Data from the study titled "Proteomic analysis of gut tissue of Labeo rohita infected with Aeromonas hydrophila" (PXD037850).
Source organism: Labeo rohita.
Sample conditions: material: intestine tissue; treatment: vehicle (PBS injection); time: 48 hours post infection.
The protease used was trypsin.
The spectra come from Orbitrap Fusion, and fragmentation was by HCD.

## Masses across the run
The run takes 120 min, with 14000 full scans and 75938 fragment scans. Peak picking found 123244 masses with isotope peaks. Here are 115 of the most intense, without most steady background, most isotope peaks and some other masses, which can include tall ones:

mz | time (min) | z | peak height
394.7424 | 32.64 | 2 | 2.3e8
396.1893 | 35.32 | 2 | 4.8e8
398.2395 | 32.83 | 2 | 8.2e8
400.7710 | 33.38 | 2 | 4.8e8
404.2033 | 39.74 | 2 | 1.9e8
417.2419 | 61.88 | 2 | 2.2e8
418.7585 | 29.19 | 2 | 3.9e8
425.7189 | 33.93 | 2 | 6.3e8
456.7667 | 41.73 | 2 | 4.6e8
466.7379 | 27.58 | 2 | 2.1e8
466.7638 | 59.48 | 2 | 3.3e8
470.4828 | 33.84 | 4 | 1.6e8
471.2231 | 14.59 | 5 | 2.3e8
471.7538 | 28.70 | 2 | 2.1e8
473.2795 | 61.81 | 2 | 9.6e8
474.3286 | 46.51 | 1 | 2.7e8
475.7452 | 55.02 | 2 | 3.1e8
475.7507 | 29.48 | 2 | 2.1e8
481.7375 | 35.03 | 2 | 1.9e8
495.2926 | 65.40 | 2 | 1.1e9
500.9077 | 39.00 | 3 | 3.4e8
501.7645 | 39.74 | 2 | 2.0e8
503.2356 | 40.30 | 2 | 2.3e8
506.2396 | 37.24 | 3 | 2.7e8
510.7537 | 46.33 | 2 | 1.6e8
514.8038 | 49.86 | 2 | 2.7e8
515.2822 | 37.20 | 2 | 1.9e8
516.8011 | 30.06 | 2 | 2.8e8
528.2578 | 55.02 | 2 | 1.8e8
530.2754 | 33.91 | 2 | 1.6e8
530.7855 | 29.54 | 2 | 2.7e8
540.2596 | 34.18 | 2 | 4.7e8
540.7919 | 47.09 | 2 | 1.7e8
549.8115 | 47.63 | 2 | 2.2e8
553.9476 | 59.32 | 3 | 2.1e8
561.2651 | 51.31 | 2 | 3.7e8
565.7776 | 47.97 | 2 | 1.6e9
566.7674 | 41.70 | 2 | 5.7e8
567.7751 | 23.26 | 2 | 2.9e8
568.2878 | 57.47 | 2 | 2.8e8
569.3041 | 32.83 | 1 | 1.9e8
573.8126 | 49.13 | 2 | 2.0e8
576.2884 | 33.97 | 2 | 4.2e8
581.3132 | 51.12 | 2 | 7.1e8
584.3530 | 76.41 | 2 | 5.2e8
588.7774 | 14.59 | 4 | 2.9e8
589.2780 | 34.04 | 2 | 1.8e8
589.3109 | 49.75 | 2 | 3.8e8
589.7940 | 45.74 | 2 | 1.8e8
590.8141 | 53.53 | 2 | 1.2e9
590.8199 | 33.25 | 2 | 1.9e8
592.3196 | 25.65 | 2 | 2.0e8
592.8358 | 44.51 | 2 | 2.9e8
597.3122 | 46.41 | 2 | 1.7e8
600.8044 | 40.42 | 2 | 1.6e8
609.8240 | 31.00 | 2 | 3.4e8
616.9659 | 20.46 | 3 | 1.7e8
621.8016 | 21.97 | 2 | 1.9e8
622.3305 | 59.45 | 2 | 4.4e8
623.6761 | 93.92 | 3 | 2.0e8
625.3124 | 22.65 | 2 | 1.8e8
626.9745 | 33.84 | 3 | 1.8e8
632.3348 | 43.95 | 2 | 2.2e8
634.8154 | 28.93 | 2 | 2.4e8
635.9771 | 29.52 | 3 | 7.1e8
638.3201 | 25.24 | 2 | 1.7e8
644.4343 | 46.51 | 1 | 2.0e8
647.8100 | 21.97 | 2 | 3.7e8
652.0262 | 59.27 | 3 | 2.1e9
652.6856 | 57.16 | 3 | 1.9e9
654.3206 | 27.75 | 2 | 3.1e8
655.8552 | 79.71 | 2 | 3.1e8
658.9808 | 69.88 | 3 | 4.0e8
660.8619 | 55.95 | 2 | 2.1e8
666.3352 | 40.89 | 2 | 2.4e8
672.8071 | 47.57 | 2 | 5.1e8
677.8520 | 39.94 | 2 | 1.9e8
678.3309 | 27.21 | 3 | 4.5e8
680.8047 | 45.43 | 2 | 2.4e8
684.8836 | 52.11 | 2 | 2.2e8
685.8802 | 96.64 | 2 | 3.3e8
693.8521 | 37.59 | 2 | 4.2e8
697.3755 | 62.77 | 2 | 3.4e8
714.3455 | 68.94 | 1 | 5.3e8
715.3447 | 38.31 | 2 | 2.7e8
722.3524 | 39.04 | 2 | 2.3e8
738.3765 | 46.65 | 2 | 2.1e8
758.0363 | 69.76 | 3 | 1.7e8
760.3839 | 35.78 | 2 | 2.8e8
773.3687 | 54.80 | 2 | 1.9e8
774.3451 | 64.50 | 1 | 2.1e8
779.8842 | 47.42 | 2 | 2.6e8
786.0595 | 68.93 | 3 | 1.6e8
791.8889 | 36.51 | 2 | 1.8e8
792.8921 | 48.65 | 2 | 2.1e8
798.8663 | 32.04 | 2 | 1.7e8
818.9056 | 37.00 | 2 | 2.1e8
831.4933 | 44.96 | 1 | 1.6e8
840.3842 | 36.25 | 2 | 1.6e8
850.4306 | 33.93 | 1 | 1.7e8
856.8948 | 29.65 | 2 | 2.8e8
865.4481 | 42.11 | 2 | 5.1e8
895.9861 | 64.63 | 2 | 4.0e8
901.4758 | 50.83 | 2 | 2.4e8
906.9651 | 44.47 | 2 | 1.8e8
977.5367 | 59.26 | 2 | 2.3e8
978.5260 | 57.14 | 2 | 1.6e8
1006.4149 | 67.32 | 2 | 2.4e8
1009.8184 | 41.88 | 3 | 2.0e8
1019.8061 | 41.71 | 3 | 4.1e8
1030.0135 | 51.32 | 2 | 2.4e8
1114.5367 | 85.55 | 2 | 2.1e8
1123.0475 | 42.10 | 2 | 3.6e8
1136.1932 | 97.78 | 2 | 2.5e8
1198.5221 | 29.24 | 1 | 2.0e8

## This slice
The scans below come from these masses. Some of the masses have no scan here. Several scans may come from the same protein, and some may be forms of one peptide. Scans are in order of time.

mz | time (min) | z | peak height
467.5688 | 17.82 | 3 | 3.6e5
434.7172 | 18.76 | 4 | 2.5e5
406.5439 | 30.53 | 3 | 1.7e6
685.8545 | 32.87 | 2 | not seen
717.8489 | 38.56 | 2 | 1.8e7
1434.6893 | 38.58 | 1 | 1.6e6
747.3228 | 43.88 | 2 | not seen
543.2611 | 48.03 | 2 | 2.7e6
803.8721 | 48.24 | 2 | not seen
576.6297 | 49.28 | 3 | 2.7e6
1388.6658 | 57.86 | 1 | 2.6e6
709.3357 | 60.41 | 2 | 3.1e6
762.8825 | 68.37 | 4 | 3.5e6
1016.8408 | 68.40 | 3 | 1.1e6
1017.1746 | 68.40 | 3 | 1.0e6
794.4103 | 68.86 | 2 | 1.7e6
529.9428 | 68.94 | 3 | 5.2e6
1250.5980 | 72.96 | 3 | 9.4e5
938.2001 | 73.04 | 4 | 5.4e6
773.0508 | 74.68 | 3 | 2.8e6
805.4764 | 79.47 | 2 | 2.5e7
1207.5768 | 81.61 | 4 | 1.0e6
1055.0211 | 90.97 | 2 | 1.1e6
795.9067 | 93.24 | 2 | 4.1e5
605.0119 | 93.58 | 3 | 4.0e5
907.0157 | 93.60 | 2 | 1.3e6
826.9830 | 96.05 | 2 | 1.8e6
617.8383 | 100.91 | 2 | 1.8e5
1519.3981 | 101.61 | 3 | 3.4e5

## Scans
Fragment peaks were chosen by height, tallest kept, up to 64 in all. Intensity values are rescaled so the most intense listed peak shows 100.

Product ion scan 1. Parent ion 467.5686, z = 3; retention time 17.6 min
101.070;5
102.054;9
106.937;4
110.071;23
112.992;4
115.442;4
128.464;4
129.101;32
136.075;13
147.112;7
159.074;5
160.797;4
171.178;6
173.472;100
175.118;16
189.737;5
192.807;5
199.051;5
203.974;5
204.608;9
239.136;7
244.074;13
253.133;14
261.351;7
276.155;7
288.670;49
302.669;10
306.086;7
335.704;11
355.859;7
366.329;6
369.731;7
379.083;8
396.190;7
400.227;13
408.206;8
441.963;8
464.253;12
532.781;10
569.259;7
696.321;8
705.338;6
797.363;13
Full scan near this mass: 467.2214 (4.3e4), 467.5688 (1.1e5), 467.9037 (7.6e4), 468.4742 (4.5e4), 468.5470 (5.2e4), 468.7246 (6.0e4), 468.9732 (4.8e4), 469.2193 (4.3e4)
Proposed peptide: HRNPVTGAYEEK
Confidence in the match: 99%
Not ruled out: none close
Interpreted peaks:
102.05,imm(E)
110.07,imm(H)
129.10,y_1-H2O
136.08,imm(Y)
147.11,y_1
204.61,b_3^2
253.13,b_4^2
276.16,y_2
302.67,b_5^2
408.21,b_3
696.32,y_6
797.36,y_7

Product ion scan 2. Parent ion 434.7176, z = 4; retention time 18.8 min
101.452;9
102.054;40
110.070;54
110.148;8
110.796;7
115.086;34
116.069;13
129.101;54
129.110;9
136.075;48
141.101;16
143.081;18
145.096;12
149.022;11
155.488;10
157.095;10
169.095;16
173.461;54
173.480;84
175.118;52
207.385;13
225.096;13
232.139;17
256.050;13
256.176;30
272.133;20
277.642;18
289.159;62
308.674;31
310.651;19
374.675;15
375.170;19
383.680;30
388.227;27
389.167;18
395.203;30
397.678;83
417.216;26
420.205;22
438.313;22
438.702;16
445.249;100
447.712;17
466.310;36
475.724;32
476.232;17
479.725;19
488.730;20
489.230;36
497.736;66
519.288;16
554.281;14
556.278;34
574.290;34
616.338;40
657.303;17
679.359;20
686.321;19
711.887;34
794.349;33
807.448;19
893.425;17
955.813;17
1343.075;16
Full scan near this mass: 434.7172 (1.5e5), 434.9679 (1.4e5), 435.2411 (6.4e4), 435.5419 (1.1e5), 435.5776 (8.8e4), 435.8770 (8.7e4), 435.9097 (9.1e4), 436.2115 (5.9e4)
Proposed peptide: QNREEHVTPAEGVNR
Confidence in the match: 99%
Not ruled out: none close
Interpreted peaks:
102.05,imm(E)
110.07,imm(H)
175.12,y_1
225.10,b_2-H2O
272.13,y_2-NH3
289.16,y_2
388.23,y_3
389.17,b_6-NH3^2
397.68,b_6^2
438.70,b_7-NH3^2
445.25,y_4
488.73,b_8-H2O^2
497.74,b_8^2
556.28,y_5-H2O
574.29,y_5
794.35,b_6
893.43,b_7

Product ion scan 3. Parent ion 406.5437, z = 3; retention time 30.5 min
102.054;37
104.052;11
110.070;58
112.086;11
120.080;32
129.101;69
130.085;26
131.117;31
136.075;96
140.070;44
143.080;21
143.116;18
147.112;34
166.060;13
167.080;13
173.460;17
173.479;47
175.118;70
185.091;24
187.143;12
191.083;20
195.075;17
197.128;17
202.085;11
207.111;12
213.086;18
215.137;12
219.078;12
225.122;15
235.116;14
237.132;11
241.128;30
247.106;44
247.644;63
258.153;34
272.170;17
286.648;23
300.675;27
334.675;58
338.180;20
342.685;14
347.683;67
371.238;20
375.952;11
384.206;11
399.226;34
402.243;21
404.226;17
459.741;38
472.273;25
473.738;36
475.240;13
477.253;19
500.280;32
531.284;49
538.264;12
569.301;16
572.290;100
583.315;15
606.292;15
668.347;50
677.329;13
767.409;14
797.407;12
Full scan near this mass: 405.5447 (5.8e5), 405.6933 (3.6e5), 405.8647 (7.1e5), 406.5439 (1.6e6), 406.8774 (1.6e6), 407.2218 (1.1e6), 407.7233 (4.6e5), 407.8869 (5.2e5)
Proposed peptide: none found

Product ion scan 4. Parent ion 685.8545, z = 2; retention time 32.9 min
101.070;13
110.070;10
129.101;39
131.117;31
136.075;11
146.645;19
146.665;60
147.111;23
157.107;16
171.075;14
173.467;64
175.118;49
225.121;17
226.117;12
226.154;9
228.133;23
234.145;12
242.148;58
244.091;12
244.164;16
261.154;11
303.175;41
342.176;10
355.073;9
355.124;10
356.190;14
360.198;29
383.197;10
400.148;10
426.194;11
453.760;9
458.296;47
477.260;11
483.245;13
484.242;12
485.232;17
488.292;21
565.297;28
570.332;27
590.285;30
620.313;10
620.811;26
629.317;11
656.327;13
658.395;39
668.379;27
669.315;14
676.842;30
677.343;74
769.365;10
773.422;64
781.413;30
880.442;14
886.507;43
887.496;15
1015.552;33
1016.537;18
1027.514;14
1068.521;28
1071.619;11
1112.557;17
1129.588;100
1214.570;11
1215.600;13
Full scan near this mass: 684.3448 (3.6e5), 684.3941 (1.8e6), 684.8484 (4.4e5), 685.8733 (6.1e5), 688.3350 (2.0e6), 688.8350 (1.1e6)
Proposed peptide: RPELLGDSAEQR
Confidence in the match: 50%
Not ruled out: something else [50%]
Interpreted peaks:
101.07,imm(Q)
157.11,y_1-H2O
175.12,y_1
303.18,y_2
383.20,b_3
590.29,y_5
676.84,precursor-H2O^2
781.41,b_7
1068.52,b_10
Probably co-isolated: LQNEIDAVKGQR/2 at m/z 685.87, with b_2 242.15, b_3 356.19, y_3 360.20, b_4 485.23, y_4 488.29, y_6 658.40, y_7 773.42, y_8 886.51, y_10 1129.59

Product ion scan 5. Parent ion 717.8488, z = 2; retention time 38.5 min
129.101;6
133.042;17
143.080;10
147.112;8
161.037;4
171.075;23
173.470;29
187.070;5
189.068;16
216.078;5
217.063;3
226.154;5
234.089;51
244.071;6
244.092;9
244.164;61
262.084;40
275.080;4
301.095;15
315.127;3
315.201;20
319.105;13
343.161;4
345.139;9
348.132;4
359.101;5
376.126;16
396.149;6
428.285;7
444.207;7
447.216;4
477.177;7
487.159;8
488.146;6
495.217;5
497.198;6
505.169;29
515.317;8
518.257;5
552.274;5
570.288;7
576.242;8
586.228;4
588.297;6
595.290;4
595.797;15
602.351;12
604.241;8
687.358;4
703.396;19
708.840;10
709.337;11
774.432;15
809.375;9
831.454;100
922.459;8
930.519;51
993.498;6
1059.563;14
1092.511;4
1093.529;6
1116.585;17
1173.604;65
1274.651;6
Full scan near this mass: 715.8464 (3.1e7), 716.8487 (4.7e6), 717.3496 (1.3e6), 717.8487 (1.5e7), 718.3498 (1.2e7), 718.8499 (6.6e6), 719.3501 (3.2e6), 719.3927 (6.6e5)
Proposed peptide: C(+57.02)TGGEVGATSSLAPK
Confidence in the match: 99%
Not ruled out: none close
Interpreted peaks:
129.10,y_1-H2O
133.04,a_1
147.11,y_1
187.07,int(GE)
226.15,y_2-H2O
234.09,a_2
244.07,b_2-H2O
244.16,y_2
262.08,b_2
301.10,b_3-H2O
315.20,y_3
319.11,b_3
343.16,int(GGEV)
345.14,int(TGGE)
348.13,a_4
376.13,b_4
428.29,y_4
477.18,a_5
487.16,b_5-H2O
505.17,b_5
515.32,y_5
576.24,a_6
586.23,b_6-H2O
602.35,y_6
604.24,b_6
703.40,y_7
708.84,precursor-H2O^2
709.34,precursor-NH3^2
774.43,y_8
831.45,y_9
930.52,y_10
1059.56,y_11
1116.59,y_12
1173.60,y_13
1274.65,y_14
Probably co-isolated: QDAQALYQAGENK/2 at m/z 718.35, with b_2 244.09, b_3 315.13, y_4 447.22, y_5 518.26, y_7 809.38, y_8 922.46, y_9 993.50

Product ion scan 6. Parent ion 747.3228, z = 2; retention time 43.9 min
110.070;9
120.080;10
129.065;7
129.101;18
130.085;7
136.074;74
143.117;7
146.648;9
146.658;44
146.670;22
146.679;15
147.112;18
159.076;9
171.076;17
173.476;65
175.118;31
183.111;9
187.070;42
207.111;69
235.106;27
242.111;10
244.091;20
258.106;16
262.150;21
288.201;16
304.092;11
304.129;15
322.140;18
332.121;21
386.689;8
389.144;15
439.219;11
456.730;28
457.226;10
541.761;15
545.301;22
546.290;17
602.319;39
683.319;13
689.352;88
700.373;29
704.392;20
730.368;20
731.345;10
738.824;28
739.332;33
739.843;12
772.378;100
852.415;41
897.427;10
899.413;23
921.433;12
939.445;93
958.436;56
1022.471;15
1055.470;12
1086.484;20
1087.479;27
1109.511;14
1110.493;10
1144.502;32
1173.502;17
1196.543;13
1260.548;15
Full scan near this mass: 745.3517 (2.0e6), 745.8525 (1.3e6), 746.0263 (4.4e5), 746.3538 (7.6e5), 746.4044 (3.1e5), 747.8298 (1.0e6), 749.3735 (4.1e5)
Proposed peptide: EGYGEGEPEEEIR
Confidence in the match: 99%
Not ruled out: none close
Interpreted peaks:
136.07,imm(Y)
159.08,a_2
175.12,y_1
187.07,b_2
244.09,int(GEG)
288.20,y_2
322.14,a_3
332.12,b_3-H2O
386.69,y_6^2
389.14,b_4-H2O
772.38,y_6
958.44,y_8
1087.48,y_9
1144.50,y_10
Probably co-isolated: SFSSM(+15.99)SYSGPSVSR/2 at m/z 747.83, with b_2 235.11, y_2 262.15, y_5 545.30, y_6 602.32, y_7 689.35, y_8 852.42, y_9 939.45, y_10 1086.48, y_12 1260.55

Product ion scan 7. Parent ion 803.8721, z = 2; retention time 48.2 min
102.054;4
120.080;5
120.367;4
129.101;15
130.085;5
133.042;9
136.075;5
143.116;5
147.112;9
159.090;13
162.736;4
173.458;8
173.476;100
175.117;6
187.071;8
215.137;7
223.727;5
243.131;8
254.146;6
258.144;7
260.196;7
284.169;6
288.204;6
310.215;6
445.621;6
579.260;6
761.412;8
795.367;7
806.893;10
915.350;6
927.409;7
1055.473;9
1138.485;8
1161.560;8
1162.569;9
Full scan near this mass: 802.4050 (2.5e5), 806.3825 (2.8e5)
Proposed peptide: no reliable match

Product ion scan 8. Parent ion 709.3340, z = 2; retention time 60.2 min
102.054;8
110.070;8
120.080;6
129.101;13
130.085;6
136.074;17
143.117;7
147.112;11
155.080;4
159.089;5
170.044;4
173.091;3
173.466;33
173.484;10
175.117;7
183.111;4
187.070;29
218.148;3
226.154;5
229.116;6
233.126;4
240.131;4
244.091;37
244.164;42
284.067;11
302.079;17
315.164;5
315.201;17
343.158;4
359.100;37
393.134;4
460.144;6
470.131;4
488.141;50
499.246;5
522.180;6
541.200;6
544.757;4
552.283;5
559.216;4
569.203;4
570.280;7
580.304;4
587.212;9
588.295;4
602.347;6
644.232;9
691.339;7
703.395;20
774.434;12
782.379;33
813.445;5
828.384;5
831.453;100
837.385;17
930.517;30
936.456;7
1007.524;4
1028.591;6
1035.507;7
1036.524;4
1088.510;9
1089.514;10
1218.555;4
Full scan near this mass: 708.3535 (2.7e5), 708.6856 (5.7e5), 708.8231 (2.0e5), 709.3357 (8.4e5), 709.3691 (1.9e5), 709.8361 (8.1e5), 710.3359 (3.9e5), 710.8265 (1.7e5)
Compared with scan 5, the neutral mass is about 17.03 Da lighter. Shared peaks include scan 5's y_1, y_2, y_3, y_6, y_7, y_8, y_9 and y_10. Shifted by that mass: scan 5's b_3 to 302.08, b_4 to 359.10, b_5 to 488.14, b_6 to 587.21.
Proposed peptide: C(+39.99)TGGEVGATSSLAPK
Confidence in the match: 70%
Not ruled out: something else [30%]
Interpreted peaks:
102.05,imm(E)
129.10,y_1-H2O
130.09,y_1-NH3
147.11,y_1
155.08,int(AT-H2O)
173.09,int(AT)
187.07,int(GE)
226.15,y_2-H2O
229.12,int(EV)
244.09,int(GGE)
244.16,y_2
284.07,b_3-H2O
302.08,b_3
315.20,y_3
343.16,int(GGEV)
359.10,b_4
460.14,a_5
470.13,b_5-H2O
488.14,b_5
559.22,a_6
569.20,b_6-H2O
587.21,b_6
602.35,y_6
644.23,b_7
703.40,y_7
774.43,y_8
813.45,y_9-H2O
831.45,y_9
930.52,y_10

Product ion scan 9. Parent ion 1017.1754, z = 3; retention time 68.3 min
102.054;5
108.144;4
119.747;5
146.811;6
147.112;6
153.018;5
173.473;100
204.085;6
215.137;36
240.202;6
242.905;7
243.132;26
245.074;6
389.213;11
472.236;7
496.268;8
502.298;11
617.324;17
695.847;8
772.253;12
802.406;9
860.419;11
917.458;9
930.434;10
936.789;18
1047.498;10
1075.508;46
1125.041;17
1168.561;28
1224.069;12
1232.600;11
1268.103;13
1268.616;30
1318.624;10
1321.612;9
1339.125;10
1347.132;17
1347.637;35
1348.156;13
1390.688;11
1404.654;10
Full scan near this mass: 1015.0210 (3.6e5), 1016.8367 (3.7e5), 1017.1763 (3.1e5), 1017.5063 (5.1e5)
Proposed peptide: EILGTAQSVGC(+57.02)TIDGRPPHDVIDDINAGK with an M+1 precursor
Confidence in the match: 99%
Not ruled out: none close
Interpreted peaks:
102.05,a_1
147.11,y_1
215.14,a_2
243.13,b_2
389.21,y_4
496.27,b_5-H2O
502.30,y_5
617.32,y_6
695.85,y_13^2
802.41,y_15^2
1075.51,y_20^2
1125.04,y_21^2
1168.56,y_22^2
1224.07,y_23-NH3^2
1232.60,y_23^2
1268.10,y_24^2
1268.62,y_24^2 M+1
1318.62,y_25^2
1347.13,y_26^2
1347.64,y_26^2 M+1
1390.69,y_13

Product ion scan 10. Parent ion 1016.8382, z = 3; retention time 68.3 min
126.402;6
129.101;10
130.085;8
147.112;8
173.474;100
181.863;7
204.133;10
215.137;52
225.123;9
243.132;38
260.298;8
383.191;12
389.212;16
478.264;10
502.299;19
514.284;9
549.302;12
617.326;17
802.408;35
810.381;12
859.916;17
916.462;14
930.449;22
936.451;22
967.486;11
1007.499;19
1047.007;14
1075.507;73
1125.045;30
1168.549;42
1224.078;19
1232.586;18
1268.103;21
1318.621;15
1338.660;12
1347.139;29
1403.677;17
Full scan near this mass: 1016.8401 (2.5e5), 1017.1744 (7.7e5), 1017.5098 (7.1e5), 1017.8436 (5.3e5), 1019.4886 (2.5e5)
Proposed peptide: EILGTAQSVGC(+57.02)TIDGRPPHDVIDDINAGK
Confidence in the match: 99%
Not ruled out: none close
Interpreted peaks:
129.10,y_1-H2O
130.09,y_1-NH3
147.11,y_1
204.13,y_2
215.14,a_2
225.12,b_2-H2O
243.13,b_2
389.21,y_4
502.30,y_5
514.28,b_5
617.33,y_6
802.41,y_15^2
859.92,y_16^2
916.46,y_17^2
1047.01,y_19^2
1075.51,y_20^2
1125.05,y_21^2
1168.55,y_22^2
1224.08,y_23-NH3^2
1232.59,y_23^2
1268.10,y_24^2
1318.62,y_25^2
1347.14,y_26^2
1403.68,y_27^2

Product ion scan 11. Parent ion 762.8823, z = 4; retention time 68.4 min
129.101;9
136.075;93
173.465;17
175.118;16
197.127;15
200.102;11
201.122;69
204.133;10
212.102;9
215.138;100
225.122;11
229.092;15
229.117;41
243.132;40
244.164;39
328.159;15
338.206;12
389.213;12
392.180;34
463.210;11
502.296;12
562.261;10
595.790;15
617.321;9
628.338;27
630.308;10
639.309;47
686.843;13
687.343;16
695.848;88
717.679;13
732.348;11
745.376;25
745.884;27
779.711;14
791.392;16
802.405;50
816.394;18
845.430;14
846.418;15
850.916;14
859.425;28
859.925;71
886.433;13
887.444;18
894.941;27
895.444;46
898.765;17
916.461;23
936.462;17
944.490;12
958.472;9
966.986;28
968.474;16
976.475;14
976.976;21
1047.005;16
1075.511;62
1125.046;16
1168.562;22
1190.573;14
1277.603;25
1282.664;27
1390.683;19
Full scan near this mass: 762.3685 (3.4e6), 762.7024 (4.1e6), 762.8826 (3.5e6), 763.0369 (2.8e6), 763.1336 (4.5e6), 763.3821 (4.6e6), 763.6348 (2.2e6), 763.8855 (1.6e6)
Same neutral mass as scan 10, in a different charge state and at about the same time. Recurring here: scan 10's y_6, y_15^2, y_16^2, y_17^2, y_19^2, y_20^2, y_21^2 and y_22^2.
Proposed peptide: EILGTAQSVGC(+57.02)TIDGRPPHDVIDDINAGK
Confidence in the match: 99%
Not ruled out: none close
Interpreted peaks:
129.10,y_1-H2O
200.10,int(AQ)
201.12,int(ID-CO)
204.13,y_2
215.14,a_2
225.12,b_2-H2O
229.12,int(ID)
243.13,b_2
338.21,b_3-H2O
389.21,y_4
502.30,y_5
617.32,y_6
686.84,y_13-H2O^2
687.34,y_13-H2O^2 M+1
695.85,y_13^2
732.35,y_7
802.41,y_15^2
845.43,y_8
850.92,y_16-H2O^2
859.93,y_16^2
916.46,y_17^2
944.49,y_9
958.47,y_18-NH3^2
966.99,y_18^2
1047.01,y_19^2
1075.51,y_20^2
1125.05,y_21^2
1168.56,y_22^2
1390.68,y_13

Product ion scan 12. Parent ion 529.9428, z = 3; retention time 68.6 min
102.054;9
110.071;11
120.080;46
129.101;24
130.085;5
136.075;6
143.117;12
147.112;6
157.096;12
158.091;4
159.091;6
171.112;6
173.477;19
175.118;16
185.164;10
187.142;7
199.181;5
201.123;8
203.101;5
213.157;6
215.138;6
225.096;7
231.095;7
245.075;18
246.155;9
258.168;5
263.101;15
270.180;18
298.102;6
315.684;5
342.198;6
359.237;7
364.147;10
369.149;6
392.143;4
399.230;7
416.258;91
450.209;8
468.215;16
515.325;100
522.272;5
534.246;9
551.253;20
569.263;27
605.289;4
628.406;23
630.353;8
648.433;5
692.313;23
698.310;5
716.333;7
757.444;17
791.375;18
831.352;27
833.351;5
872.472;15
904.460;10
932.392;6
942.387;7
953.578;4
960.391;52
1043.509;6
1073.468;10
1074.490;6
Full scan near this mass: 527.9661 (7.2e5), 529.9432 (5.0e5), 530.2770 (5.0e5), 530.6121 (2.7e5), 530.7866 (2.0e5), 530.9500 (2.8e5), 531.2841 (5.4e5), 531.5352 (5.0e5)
Proposed peptide: HSGSVTFDEIVGIAR
Confidence in the match: 99%
Not ruled out: none close
Interpreted peaks:
102.05,imm(E)
110.07,imm(H)
120.08,imm(F)
129.10,int(VG-CO)
143.12,int(GI-CO)
157.10,int(VG)
158.09,y_1-NH3
171.11,int(GI)
175.12,y_1
185.16,int(IV-CO)
201.12,int(VT)
213.16,int(IV)
225.10,b_2
245.08,int(DE)
246.16,y_2
258.17,y_5^2
263.10,int(FD)
270.18,int(IVG)
342.20,int(EIV)
359.24,y_3
364.15,int(TFD)
369.15,b_4
392.14,int(FDE)
399.23,y_4-NH3
416.26,y_4
450.21,b_5-H2O
468.22,b_5
515.33,y_5
551.25,b_6-H2O
569.26,b_6
628.41,y_6
698.31,b_7-H2O
716.33,b_7
757.44,y_7
831.35,b_8
872.47,y_8
942.39,b_9-H2O
960.39,b_9
1073.47,b_10

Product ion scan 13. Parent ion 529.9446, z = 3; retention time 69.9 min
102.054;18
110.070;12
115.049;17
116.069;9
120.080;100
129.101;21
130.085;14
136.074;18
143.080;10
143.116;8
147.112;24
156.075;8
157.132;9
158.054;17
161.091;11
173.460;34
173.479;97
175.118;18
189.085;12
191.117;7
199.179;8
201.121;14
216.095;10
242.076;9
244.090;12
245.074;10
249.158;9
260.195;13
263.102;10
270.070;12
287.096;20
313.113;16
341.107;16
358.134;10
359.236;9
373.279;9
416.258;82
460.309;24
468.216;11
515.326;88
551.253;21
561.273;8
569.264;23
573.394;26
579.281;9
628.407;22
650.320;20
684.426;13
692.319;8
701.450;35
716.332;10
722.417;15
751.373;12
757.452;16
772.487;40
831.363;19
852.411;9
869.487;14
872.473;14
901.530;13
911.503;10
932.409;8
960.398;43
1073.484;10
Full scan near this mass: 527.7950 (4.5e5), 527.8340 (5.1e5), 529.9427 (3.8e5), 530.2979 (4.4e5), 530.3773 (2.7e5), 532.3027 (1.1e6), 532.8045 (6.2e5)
The same precursor as scan 12. The peaks in common include scan 12's b_10, y_1, y_3, y_4, y_5, y_6, y_7 and y_8.
Proposed peptide: HSGSVTFDEIVGIAR
Confidence in the match: 99%
Not ruled out: none close
Interpreted peaks:
102.05,imm(E)
110.07,imm(H)
120.08,imm(F)
175.12,y_1
359.24,y_3
416.26,y_4
468.22,b_5
515.33,y_5
551.25,b_6-H2O
569.26,b_6
628.41,y_6
716.33,b_7
757.45,y_7
831.36,b_8
872.47,y_8
932.41,a_9
960.40,b_9
1073.48,b_10

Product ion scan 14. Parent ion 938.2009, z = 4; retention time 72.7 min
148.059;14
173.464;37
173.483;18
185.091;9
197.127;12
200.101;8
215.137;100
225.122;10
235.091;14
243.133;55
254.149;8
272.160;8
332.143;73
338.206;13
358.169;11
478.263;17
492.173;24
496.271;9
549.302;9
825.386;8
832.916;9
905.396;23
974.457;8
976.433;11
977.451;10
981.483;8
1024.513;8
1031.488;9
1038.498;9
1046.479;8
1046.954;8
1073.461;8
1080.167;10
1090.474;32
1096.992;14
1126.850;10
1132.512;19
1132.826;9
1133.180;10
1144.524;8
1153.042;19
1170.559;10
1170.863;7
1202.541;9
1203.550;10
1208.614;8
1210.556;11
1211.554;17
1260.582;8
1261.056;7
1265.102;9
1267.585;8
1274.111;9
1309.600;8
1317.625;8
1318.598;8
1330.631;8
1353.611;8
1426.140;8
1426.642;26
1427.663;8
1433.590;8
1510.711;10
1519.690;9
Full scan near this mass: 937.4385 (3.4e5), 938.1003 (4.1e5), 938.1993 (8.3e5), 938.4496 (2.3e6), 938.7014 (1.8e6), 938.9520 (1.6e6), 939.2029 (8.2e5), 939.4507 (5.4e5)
Relative to scan 11, this peptide measures about 701.27 Da heavier. The peaks in common include that scan's b_2. Moved by the same mass, divided by the ion's charge: that scan's y_2 to 905.40 (y_8 here), y_4 to 1090.47 (y_10 here), y_5 to 1203.55 (y_11 here), y_6 to 1318.60 (y_12 here), y_13^2 to 1046.48 (y_19^2 here).
Proposed peptide: EILGTAQSVGC(+57.02)TIDGRPPHDVIDDINAGKVEC(+57.02)PSE
Confidence in the match: 90%
Not ruled out: none close
Interpreted peaks:
148.06,y_1
185.09,int(PS)
200.10,int(AQ)
215.14,a_2
225.12,b_2-H2O
235.09,y_2
243.13,b_2
254.15,int(LGT-H2O)
272.16,int(LGT)
332.14,y_3
338.21,b_3-H2O
358.17,int(GTAQ)
492.17,y_4
496.27,b_5-H2O
905.40,y_8
976.43,y_9
1046.48,y_19^2
1073.46,y_10-NH3
1090.47,y_10
1144.52,y_21-NH3^2
1153.04,y_21^2
1203.55,y_11
1210.56,y_22^2
1265.10,b_24-H2O^2
1274.11,b_24^2
1317.63,y_24^2
1318.60,y_12
1330.63,b_25^2
1426.14,y_26^2
1426.64,y_26^2 M+1
1427.66,b_14-H2O

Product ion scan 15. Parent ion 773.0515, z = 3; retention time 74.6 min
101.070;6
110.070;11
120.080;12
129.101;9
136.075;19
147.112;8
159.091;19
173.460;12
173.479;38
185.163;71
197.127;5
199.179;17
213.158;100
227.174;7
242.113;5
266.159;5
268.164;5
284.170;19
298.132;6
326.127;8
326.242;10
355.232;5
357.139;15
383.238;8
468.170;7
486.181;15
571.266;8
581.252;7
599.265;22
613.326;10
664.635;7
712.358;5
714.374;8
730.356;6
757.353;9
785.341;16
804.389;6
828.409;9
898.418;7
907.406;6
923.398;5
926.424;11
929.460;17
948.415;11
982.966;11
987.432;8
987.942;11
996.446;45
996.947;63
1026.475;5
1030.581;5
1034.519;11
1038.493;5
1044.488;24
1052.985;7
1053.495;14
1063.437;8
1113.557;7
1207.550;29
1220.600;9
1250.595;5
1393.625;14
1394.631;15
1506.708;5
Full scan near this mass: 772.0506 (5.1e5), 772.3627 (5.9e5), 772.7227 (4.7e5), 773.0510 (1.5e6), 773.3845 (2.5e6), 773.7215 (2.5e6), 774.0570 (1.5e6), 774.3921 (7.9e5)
Proposed peptide: VLLPGSDELWYDTNTTEVHK
Confidence in the match: 99%
Not ruled out: none close
Interpreted peaks:
110.07,imm(H)
129.10,y_1-H2O
136.08,imm(Y)
147.11,y_1
159.09,imm(W)
185.16,a_2
199.18,int(LL-CO)
213.16,b_2
227.17,int(LL)
242.11,int(PGS)
266.16,y_2-H2O
268.16,int(LPG)
284.17,y_2
326.24,b_3
357.14,int(PGSD)
383.24,y_3
486.18,int(PGSDE)
599.27,int(PGSDEL)
613.33,y_5
664.64,y_17^3
714.37,y_6
828.41,y_7
929.46,y_8
987.43,y_17-H2O^2
987.94,y_17-NH3^2
996.45,y_17^2
996.95,y_17^2 M+1
1026.48,y_9-H2O
1044.49,y_9
1052.99,y_18^2
1053.50,y_18^2 M+1
1207.55,y_10
1393.63,y_11
1394.63,y_11 M+1
1506.71,y_12

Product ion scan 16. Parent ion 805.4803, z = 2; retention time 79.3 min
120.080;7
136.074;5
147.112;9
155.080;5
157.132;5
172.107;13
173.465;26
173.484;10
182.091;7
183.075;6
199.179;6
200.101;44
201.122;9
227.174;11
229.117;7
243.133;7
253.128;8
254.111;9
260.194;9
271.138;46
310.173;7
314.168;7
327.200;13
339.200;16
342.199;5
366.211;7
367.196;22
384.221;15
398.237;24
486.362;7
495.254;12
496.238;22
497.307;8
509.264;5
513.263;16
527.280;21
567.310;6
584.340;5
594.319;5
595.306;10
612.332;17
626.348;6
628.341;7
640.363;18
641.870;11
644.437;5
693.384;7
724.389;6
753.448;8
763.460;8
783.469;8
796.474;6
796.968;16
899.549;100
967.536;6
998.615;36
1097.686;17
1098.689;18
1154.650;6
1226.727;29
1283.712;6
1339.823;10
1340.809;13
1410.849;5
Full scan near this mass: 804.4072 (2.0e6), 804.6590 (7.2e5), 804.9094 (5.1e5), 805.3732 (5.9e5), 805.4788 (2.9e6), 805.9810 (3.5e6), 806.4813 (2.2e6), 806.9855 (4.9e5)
Proposed peptide: QAAIEVVPSASALIIK
Confidence in the match: 99%
Not ruled out: none close
Interpreted peaks:
147.11,y_1
172.11,a_2
182.09,b_2-H2O
183.08,b_2-NH3
199.18,int(LI-CO)
200.10,b_2
201.12,int(EV-CO)
227.17,int(LI)
229.12,int(EV)
243.13,int(IE)
253.13,b_3-H2O
254.11,b_3-NH3
260.19,y_2
271.14,b_3
314.17,int(AIE)
342.20,int(IEV)
366.21,b_4-H2O
367.20,b_4-NH3
384.22,b_4
486.36,y_4
495.25,b_5-H2O
496.24,b_5-NH3
513.26,b_5
527.28,int(PSASAL)
584.34,a_6
594.32,b_6-H2O
595.31,b_6-NH3
612.33,b_6
693.38,b_7-H2O
796.47,precursor-H2O^2
796.97,precursor-NH3^2
899.55,y_9
998.62,y_10
1097.69,y_11
1098.69,y_11 M+1
1226.73,y_12
1339.82,y_13
1410.85,y_14

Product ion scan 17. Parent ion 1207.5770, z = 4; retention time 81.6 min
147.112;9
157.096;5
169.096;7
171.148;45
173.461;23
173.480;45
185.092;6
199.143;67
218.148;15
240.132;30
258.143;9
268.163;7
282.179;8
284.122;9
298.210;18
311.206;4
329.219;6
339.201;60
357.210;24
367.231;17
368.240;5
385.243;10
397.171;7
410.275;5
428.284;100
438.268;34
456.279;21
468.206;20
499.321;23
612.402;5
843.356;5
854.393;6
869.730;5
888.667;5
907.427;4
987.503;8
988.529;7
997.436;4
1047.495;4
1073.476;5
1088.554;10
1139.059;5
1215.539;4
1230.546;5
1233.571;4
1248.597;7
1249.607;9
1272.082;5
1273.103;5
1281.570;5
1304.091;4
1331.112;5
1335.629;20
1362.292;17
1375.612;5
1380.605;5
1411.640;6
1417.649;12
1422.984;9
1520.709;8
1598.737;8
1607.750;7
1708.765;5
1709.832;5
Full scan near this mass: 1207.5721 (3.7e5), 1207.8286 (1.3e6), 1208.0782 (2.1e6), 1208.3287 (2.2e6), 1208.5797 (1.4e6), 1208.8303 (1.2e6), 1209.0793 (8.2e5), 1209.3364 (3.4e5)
Proposed peptide: unassigned

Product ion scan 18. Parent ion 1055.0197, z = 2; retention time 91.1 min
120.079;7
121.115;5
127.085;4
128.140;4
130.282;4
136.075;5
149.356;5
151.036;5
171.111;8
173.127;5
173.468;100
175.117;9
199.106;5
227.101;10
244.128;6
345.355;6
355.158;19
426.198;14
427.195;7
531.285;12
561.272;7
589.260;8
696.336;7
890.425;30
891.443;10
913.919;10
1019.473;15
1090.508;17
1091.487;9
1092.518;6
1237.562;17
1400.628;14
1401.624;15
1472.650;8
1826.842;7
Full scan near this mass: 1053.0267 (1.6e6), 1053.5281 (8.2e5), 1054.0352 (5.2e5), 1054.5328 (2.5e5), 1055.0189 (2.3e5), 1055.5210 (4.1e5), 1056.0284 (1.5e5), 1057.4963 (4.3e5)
Proposed peptide: VAIPEQAYFAEPFDGALDR
Confidence in the match: 90%
Not ruled out: none close
Interpreted peaks:
120.08,imm(F)
136.08,imm(Y)
171.11,b_2
175.12,y_1
355.16,int(PEQ)
426.20,int(PEQA)
531.29,y_5
589.26,int(PEQAY)
890.43,y_8
1019.47,y_9
1090.51,y_10
1237.56,y_11
1400.63,y_12
1401.62,y_12 M+1

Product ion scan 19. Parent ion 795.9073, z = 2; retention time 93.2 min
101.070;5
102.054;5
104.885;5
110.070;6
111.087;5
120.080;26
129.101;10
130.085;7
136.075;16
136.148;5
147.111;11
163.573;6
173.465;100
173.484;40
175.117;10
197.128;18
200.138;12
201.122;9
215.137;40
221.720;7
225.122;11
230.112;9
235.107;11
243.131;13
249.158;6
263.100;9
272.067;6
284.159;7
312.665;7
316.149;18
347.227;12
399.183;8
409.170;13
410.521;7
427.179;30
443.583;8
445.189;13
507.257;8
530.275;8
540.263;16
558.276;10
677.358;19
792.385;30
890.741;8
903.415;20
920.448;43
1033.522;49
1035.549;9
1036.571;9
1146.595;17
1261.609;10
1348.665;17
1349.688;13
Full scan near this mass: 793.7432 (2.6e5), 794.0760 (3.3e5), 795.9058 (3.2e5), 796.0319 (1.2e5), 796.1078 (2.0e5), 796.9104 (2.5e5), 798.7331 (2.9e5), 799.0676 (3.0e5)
Proposed peptide: ELSDLLQDGLC(+57.02)SLK
Confidence in the match: 99%
Not ruled out: none close
Interpreted peaks:
101.07,imm(Q)
102.05,a_1
129.10,y_1-H2O
130.09,y_1-NH3
147.11,y_1
201.12,int(LS)
215.14,a_2
225.12,b_2-H2O
243.13,b_2
316.15,int(LSD)
347.23,y_3
427.18,b_4-H2O
445.19,b_4
507.26,y_4
530.28,a_5
540.26,b_5-H2O
558.28,b_5
677.36,y_6
792.39,y_7
903.42,y_8-NH3
920.45,y_8
1033.52,y_9
1146.60,y_10
1348.67,y_12

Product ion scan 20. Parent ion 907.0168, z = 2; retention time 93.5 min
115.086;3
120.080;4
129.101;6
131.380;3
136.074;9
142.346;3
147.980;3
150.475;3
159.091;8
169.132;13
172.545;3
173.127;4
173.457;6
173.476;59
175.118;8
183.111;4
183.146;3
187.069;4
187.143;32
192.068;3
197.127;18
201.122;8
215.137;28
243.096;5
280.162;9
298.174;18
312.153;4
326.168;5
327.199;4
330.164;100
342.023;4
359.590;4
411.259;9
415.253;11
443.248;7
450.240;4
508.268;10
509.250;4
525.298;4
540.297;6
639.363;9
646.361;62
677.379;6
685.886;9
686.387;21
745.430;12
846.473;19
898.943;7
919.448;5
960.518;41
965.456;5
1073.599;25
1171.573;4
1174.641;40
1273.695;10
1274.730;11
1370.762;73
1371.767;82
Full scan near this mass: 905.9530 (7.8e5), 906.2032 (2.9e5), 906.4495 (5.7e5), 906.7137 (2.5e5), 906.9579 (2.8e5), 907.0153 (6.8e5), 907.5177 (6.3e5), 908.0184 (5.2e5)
Proposed peptide: TLDLPVTLNTVPVFQR
Confidence in the match: 99%
Not ruled out: none close
Interpreted peaks:
120.08,imm(F)
173.13,int(VT-CO)
175.12,y_1
183.11,int(VT-H2O)
187.14,a_2
197.13,b_2-H2O
201.12,int(VT)
215.14,b_2
280.16,int(PVT-H2O)
298.17,int(PVT)
312.15,b_3-H2O
326.17,int(DLP)
330.16,b_3
411.26,int(LPVT)
415.25,a_4
443.25,b_4
450.24,y_3
525.30,int(PVTLN)
540.30,b_5
639.36,b_6
646.36,y_5
677.38,y_12-NH3^2
685.89,y_12^2
745.43,y_6
846.47,y_7
960.52,y_8
1073.60,y_9
1174.64,y_10
1273.70,y_11
1370.76,y_12
1371.77,y_12 M+1

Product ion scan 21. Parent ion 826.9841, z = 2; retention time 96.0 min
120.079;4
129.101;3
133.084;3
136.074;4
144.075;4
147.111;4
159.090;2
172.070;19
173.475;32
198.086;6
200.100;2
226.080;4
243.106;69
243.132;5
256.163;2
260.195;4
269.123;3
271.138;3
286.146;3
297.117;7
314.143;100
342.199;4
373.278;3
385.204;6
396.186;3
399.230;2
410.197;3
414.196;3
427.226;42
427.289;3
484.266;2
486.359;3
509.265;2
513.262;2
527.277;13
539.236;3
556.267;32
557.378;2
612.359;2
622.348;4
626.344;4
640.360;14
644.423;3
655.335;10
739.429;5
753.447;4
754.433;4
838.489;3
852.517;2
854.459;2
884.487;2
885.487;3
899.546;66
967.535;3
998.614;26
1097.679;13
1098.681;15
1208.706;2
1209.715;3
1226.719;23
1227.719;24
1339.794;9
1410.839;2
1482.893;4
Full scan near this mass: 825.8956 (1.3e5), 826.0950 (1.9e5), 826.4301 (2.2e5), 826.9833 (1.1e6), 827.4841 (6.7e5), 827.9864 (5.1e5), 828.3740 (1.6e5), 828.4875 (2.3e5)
Against scan 16, the neutral mass is about 43.01 Da heavier. The peaks in common include that scan's y_2, y_4, y_9, y_10, y_11, y_12, y_13 and y_14. Shifted by that mass: scan 16's b_2 to 243.11, b_3 to 314.14, b_4 to 427.23, b_5 to 556.27, b_6 to 655.34.
Proposed peptide: (+43.01)-QAAIEVVPSASALIIK
Confidence in the match: 90%
Not ruled out: none close
Interpreted peaks:
129.10,y_1-H2O
144.08,a_1
147.11,y_1
172.07,b_1
226.08,b_2-NH3
243.11,b_2
243.13,int(IE)
256.16,int(AAI)
260.20,y_2
286.15,a_3
297.12,b_3-NH3
314.14,b_3
342.20,int(IEV)
373.28,y_3
385.20,int(AAIE)
399.23,a_4
410.20,b_4-NH3
414.20,int(PSASA)
427.23,b_4
486.36,y_4
527.28,int(PSASAL)
539.24,b_5-NH3
556.27,b_5
644.42,y_6
655.34,b_6
899.55,y_9
998.61,y_10
1097.68,y_11
1098.68,y_11 M+1
1208.71,y_12-H2O
1209.72,y_12-H2O M+1
1226.72,y_12
1227.72,y_12 M+1
1339.79,y_13
1410.84,y_14

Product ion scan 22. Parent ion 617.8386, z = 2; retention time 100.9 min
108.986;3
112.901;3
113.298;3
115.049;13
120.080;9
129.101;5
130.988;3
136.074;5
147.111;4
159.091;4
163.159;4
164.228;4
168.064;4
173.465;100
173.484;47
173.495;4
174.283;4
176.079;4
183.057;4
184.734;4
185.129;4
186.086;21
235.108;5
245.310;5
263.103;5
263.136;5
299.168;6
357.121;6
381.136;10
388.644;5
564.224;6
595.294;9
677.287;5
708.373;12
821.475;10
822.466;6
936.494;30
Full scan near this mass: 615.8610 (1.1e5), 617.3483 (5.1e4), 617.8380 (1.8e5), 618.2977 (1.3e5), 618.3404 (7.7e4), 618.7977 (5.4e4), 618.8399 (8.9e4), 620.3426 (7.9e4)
Proposed peptide: (+43.01)-AAIDGYLDLLK
Confidence in the match: 85%
Not ruled out: something else [15%]
Interpreted peaks:
115.05,b_1
129.10,y_1-H2O
136.07,imm(Y)
147.11,y_1
186.09,b_2
299.17,b_3
821.48,y_7
936.49,y_8

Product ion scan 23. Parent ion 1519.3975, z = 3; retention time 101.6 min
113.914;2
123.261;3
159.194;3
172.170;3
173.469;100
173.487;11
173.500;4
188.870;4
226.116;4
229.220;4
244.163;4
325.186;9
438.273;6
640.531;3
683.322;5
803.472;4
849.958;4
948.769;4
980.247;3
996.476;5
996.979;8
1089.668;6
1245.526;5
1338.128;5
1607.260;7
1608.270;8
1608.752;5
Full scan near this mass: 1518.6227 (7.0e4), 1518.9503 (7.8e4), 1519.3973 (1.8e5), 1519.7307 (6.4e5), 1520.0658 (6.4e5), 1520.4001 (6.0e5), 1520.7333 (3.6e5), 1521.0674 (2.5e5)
Proposed peptide: none found

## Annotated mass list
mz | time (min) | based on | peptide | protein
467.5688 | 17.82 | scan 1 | HRNPVTGAYEEK | Calmegin (A0ABQ8M424)
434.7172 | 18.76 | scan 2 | QNREEHVTPAEGVNR | Calmegin (A0ABQ8M424)
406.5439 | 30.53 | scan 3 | unknown | -
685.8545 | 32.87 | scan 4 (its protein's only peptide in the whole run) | RPELLGDSAEQR (uncertain) | Eukaryotic translation elongation factor 1 epsilon-1 (A0ABQ8LEN7), if the peptide is right (rests on one peptide)
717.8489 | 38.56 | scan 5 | C(+57.02)TGGEVGATSSLAPK | Large ribosomal subunit protein uL11 (A0A498LPL3)
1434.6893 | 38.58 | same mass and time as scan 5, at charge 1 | C(+57.02)TGGEVGATSSLAPK | Large ribosomal subunit protein uL11 (A0A498LPL3)
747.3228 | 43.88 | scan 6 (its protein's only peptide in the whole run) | EGYGEGEPEEEIR | Adipocyte enhancer-binding protein 1 (A0ABQ8MEX2) (rests on one peptide)
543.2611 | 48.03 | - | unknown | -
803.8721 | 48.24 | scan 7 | unknown | -
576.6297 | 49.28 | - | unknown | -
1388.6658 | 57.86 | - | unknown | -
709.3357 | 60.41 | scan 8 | C(+39.99)TGGEVGATSSLAPK (uncertain) | Large ribosomal subunit protein uL11 (A0A498LPL3), if the peptide is right
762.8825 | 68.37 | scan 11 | EILGTAQSVGC(+57.02)TIDGRPPHDVIDDINAGK | Large ribosomal subunit protein uL11 (A0A498LPL3)
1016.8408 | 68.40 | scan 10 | EILGTAQSVGC(+57.02)TIDGRPPHDVIDDINAGK | Large ribosomal subunit protein uL11 (A0A498LPL3)
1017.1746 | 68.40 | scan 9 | EILGTAQSVGC(+57.02)TIDGRPPHDVIDDINAGK with an M+1 precursor | Large ribosomal subunit protein uL11 (A0A498LPL3)
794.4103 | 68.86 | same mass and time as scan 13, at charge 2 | HSGSVTFDEIVGIAR | Large ribosomal subunit protein uL11 (A0A498LPL3)
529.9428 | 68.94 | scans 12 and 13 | HSGSVTFDEIVGIAR | Large ribosomal subunit protein uL11 (A0A498LPL3)
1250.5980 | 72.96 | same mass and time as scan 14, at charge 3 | EILGTAQSVGC(+57.02)TIDGRPPHDVIDDINAGKVEC(+57.02)PSE | Large ribosomal subunit protein uL11 (A0A498LPL3)
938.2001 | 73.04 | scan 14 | EILGTAQSVGC(+57.02)TIDGRPPHDVIDDINAGKVEC(+57.02)PSE | Large ribosomal subunit protein uL11 (A0A498LPL3)
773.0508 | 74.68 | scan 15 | VLLPGSDELWYDTNTTEVHK | Neutral alpha-glucosidase C-like protein (A0A498LWU4)
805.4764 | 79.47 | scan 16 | QAAIEVVPSASALIIK | Large ribosomal subunit protein uL11 (A0A498LPL3)
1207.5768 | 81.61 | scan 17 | unknown | -
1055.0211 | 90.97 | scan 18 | VAIPEQAYFAEPFDGALDR | Calmegin (A0ABQ8M424)
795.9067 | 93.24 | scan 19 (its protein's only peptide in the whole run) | ELSDLLQDGLC(+57.02)SLK | Ribonuclease inhibitor (A0ABQ8LJH9) (rests on one peptide)
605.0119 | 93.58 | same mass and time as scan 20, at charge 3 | TLDLPVTLNTVPVFQR | Neutral alpha-glucosidase C-like protein (A0A498LWU4)
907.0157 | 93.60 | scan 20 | TLDLPVTLNTVPVFQR | Neutral alpha-glucosidase C-like protein (A0A498LWU4)
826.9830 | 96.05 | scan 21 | (+43.01)-QAAIEVVPSASALIIK | Large ribosomal subunit protein uL11 (A0A498LPL3)
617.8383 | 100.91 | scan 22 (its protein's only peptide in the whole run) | (+43.01)-AAIDGYLDLLK | Ankyrin repeat and SAM domain-containing 4B-like protein (A0A498LFB4) (rests on one peptide)
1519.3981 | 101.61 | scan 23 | unknown | -

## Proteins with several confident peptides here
- Scans 1, 2 and 18: 3 peptides of Calmegin (H4Q32_030339, A0ABQ8M424). These scans cover residues 28-46, 170-181 and 367-381 of its 402 residues.
- Scans 5, 9, 10, 11, 12, 13, 14, 16 and 21: 5 peptides of Large ribosomal subunit protein uL11 (ROHU_030698, A0A498LPL3). These scans cover residues 23-37, 74-89, 106-120 and 137-171 of its 171 residues. Scan 8 may belong here too.
- Scans 15 and 20: 2 peptides of Neutral alpha-glucosidase C-like protein (ROHU_030050, A0A498LWU4). These scans cover residues 445-464 and 468-483 of its 621 residues.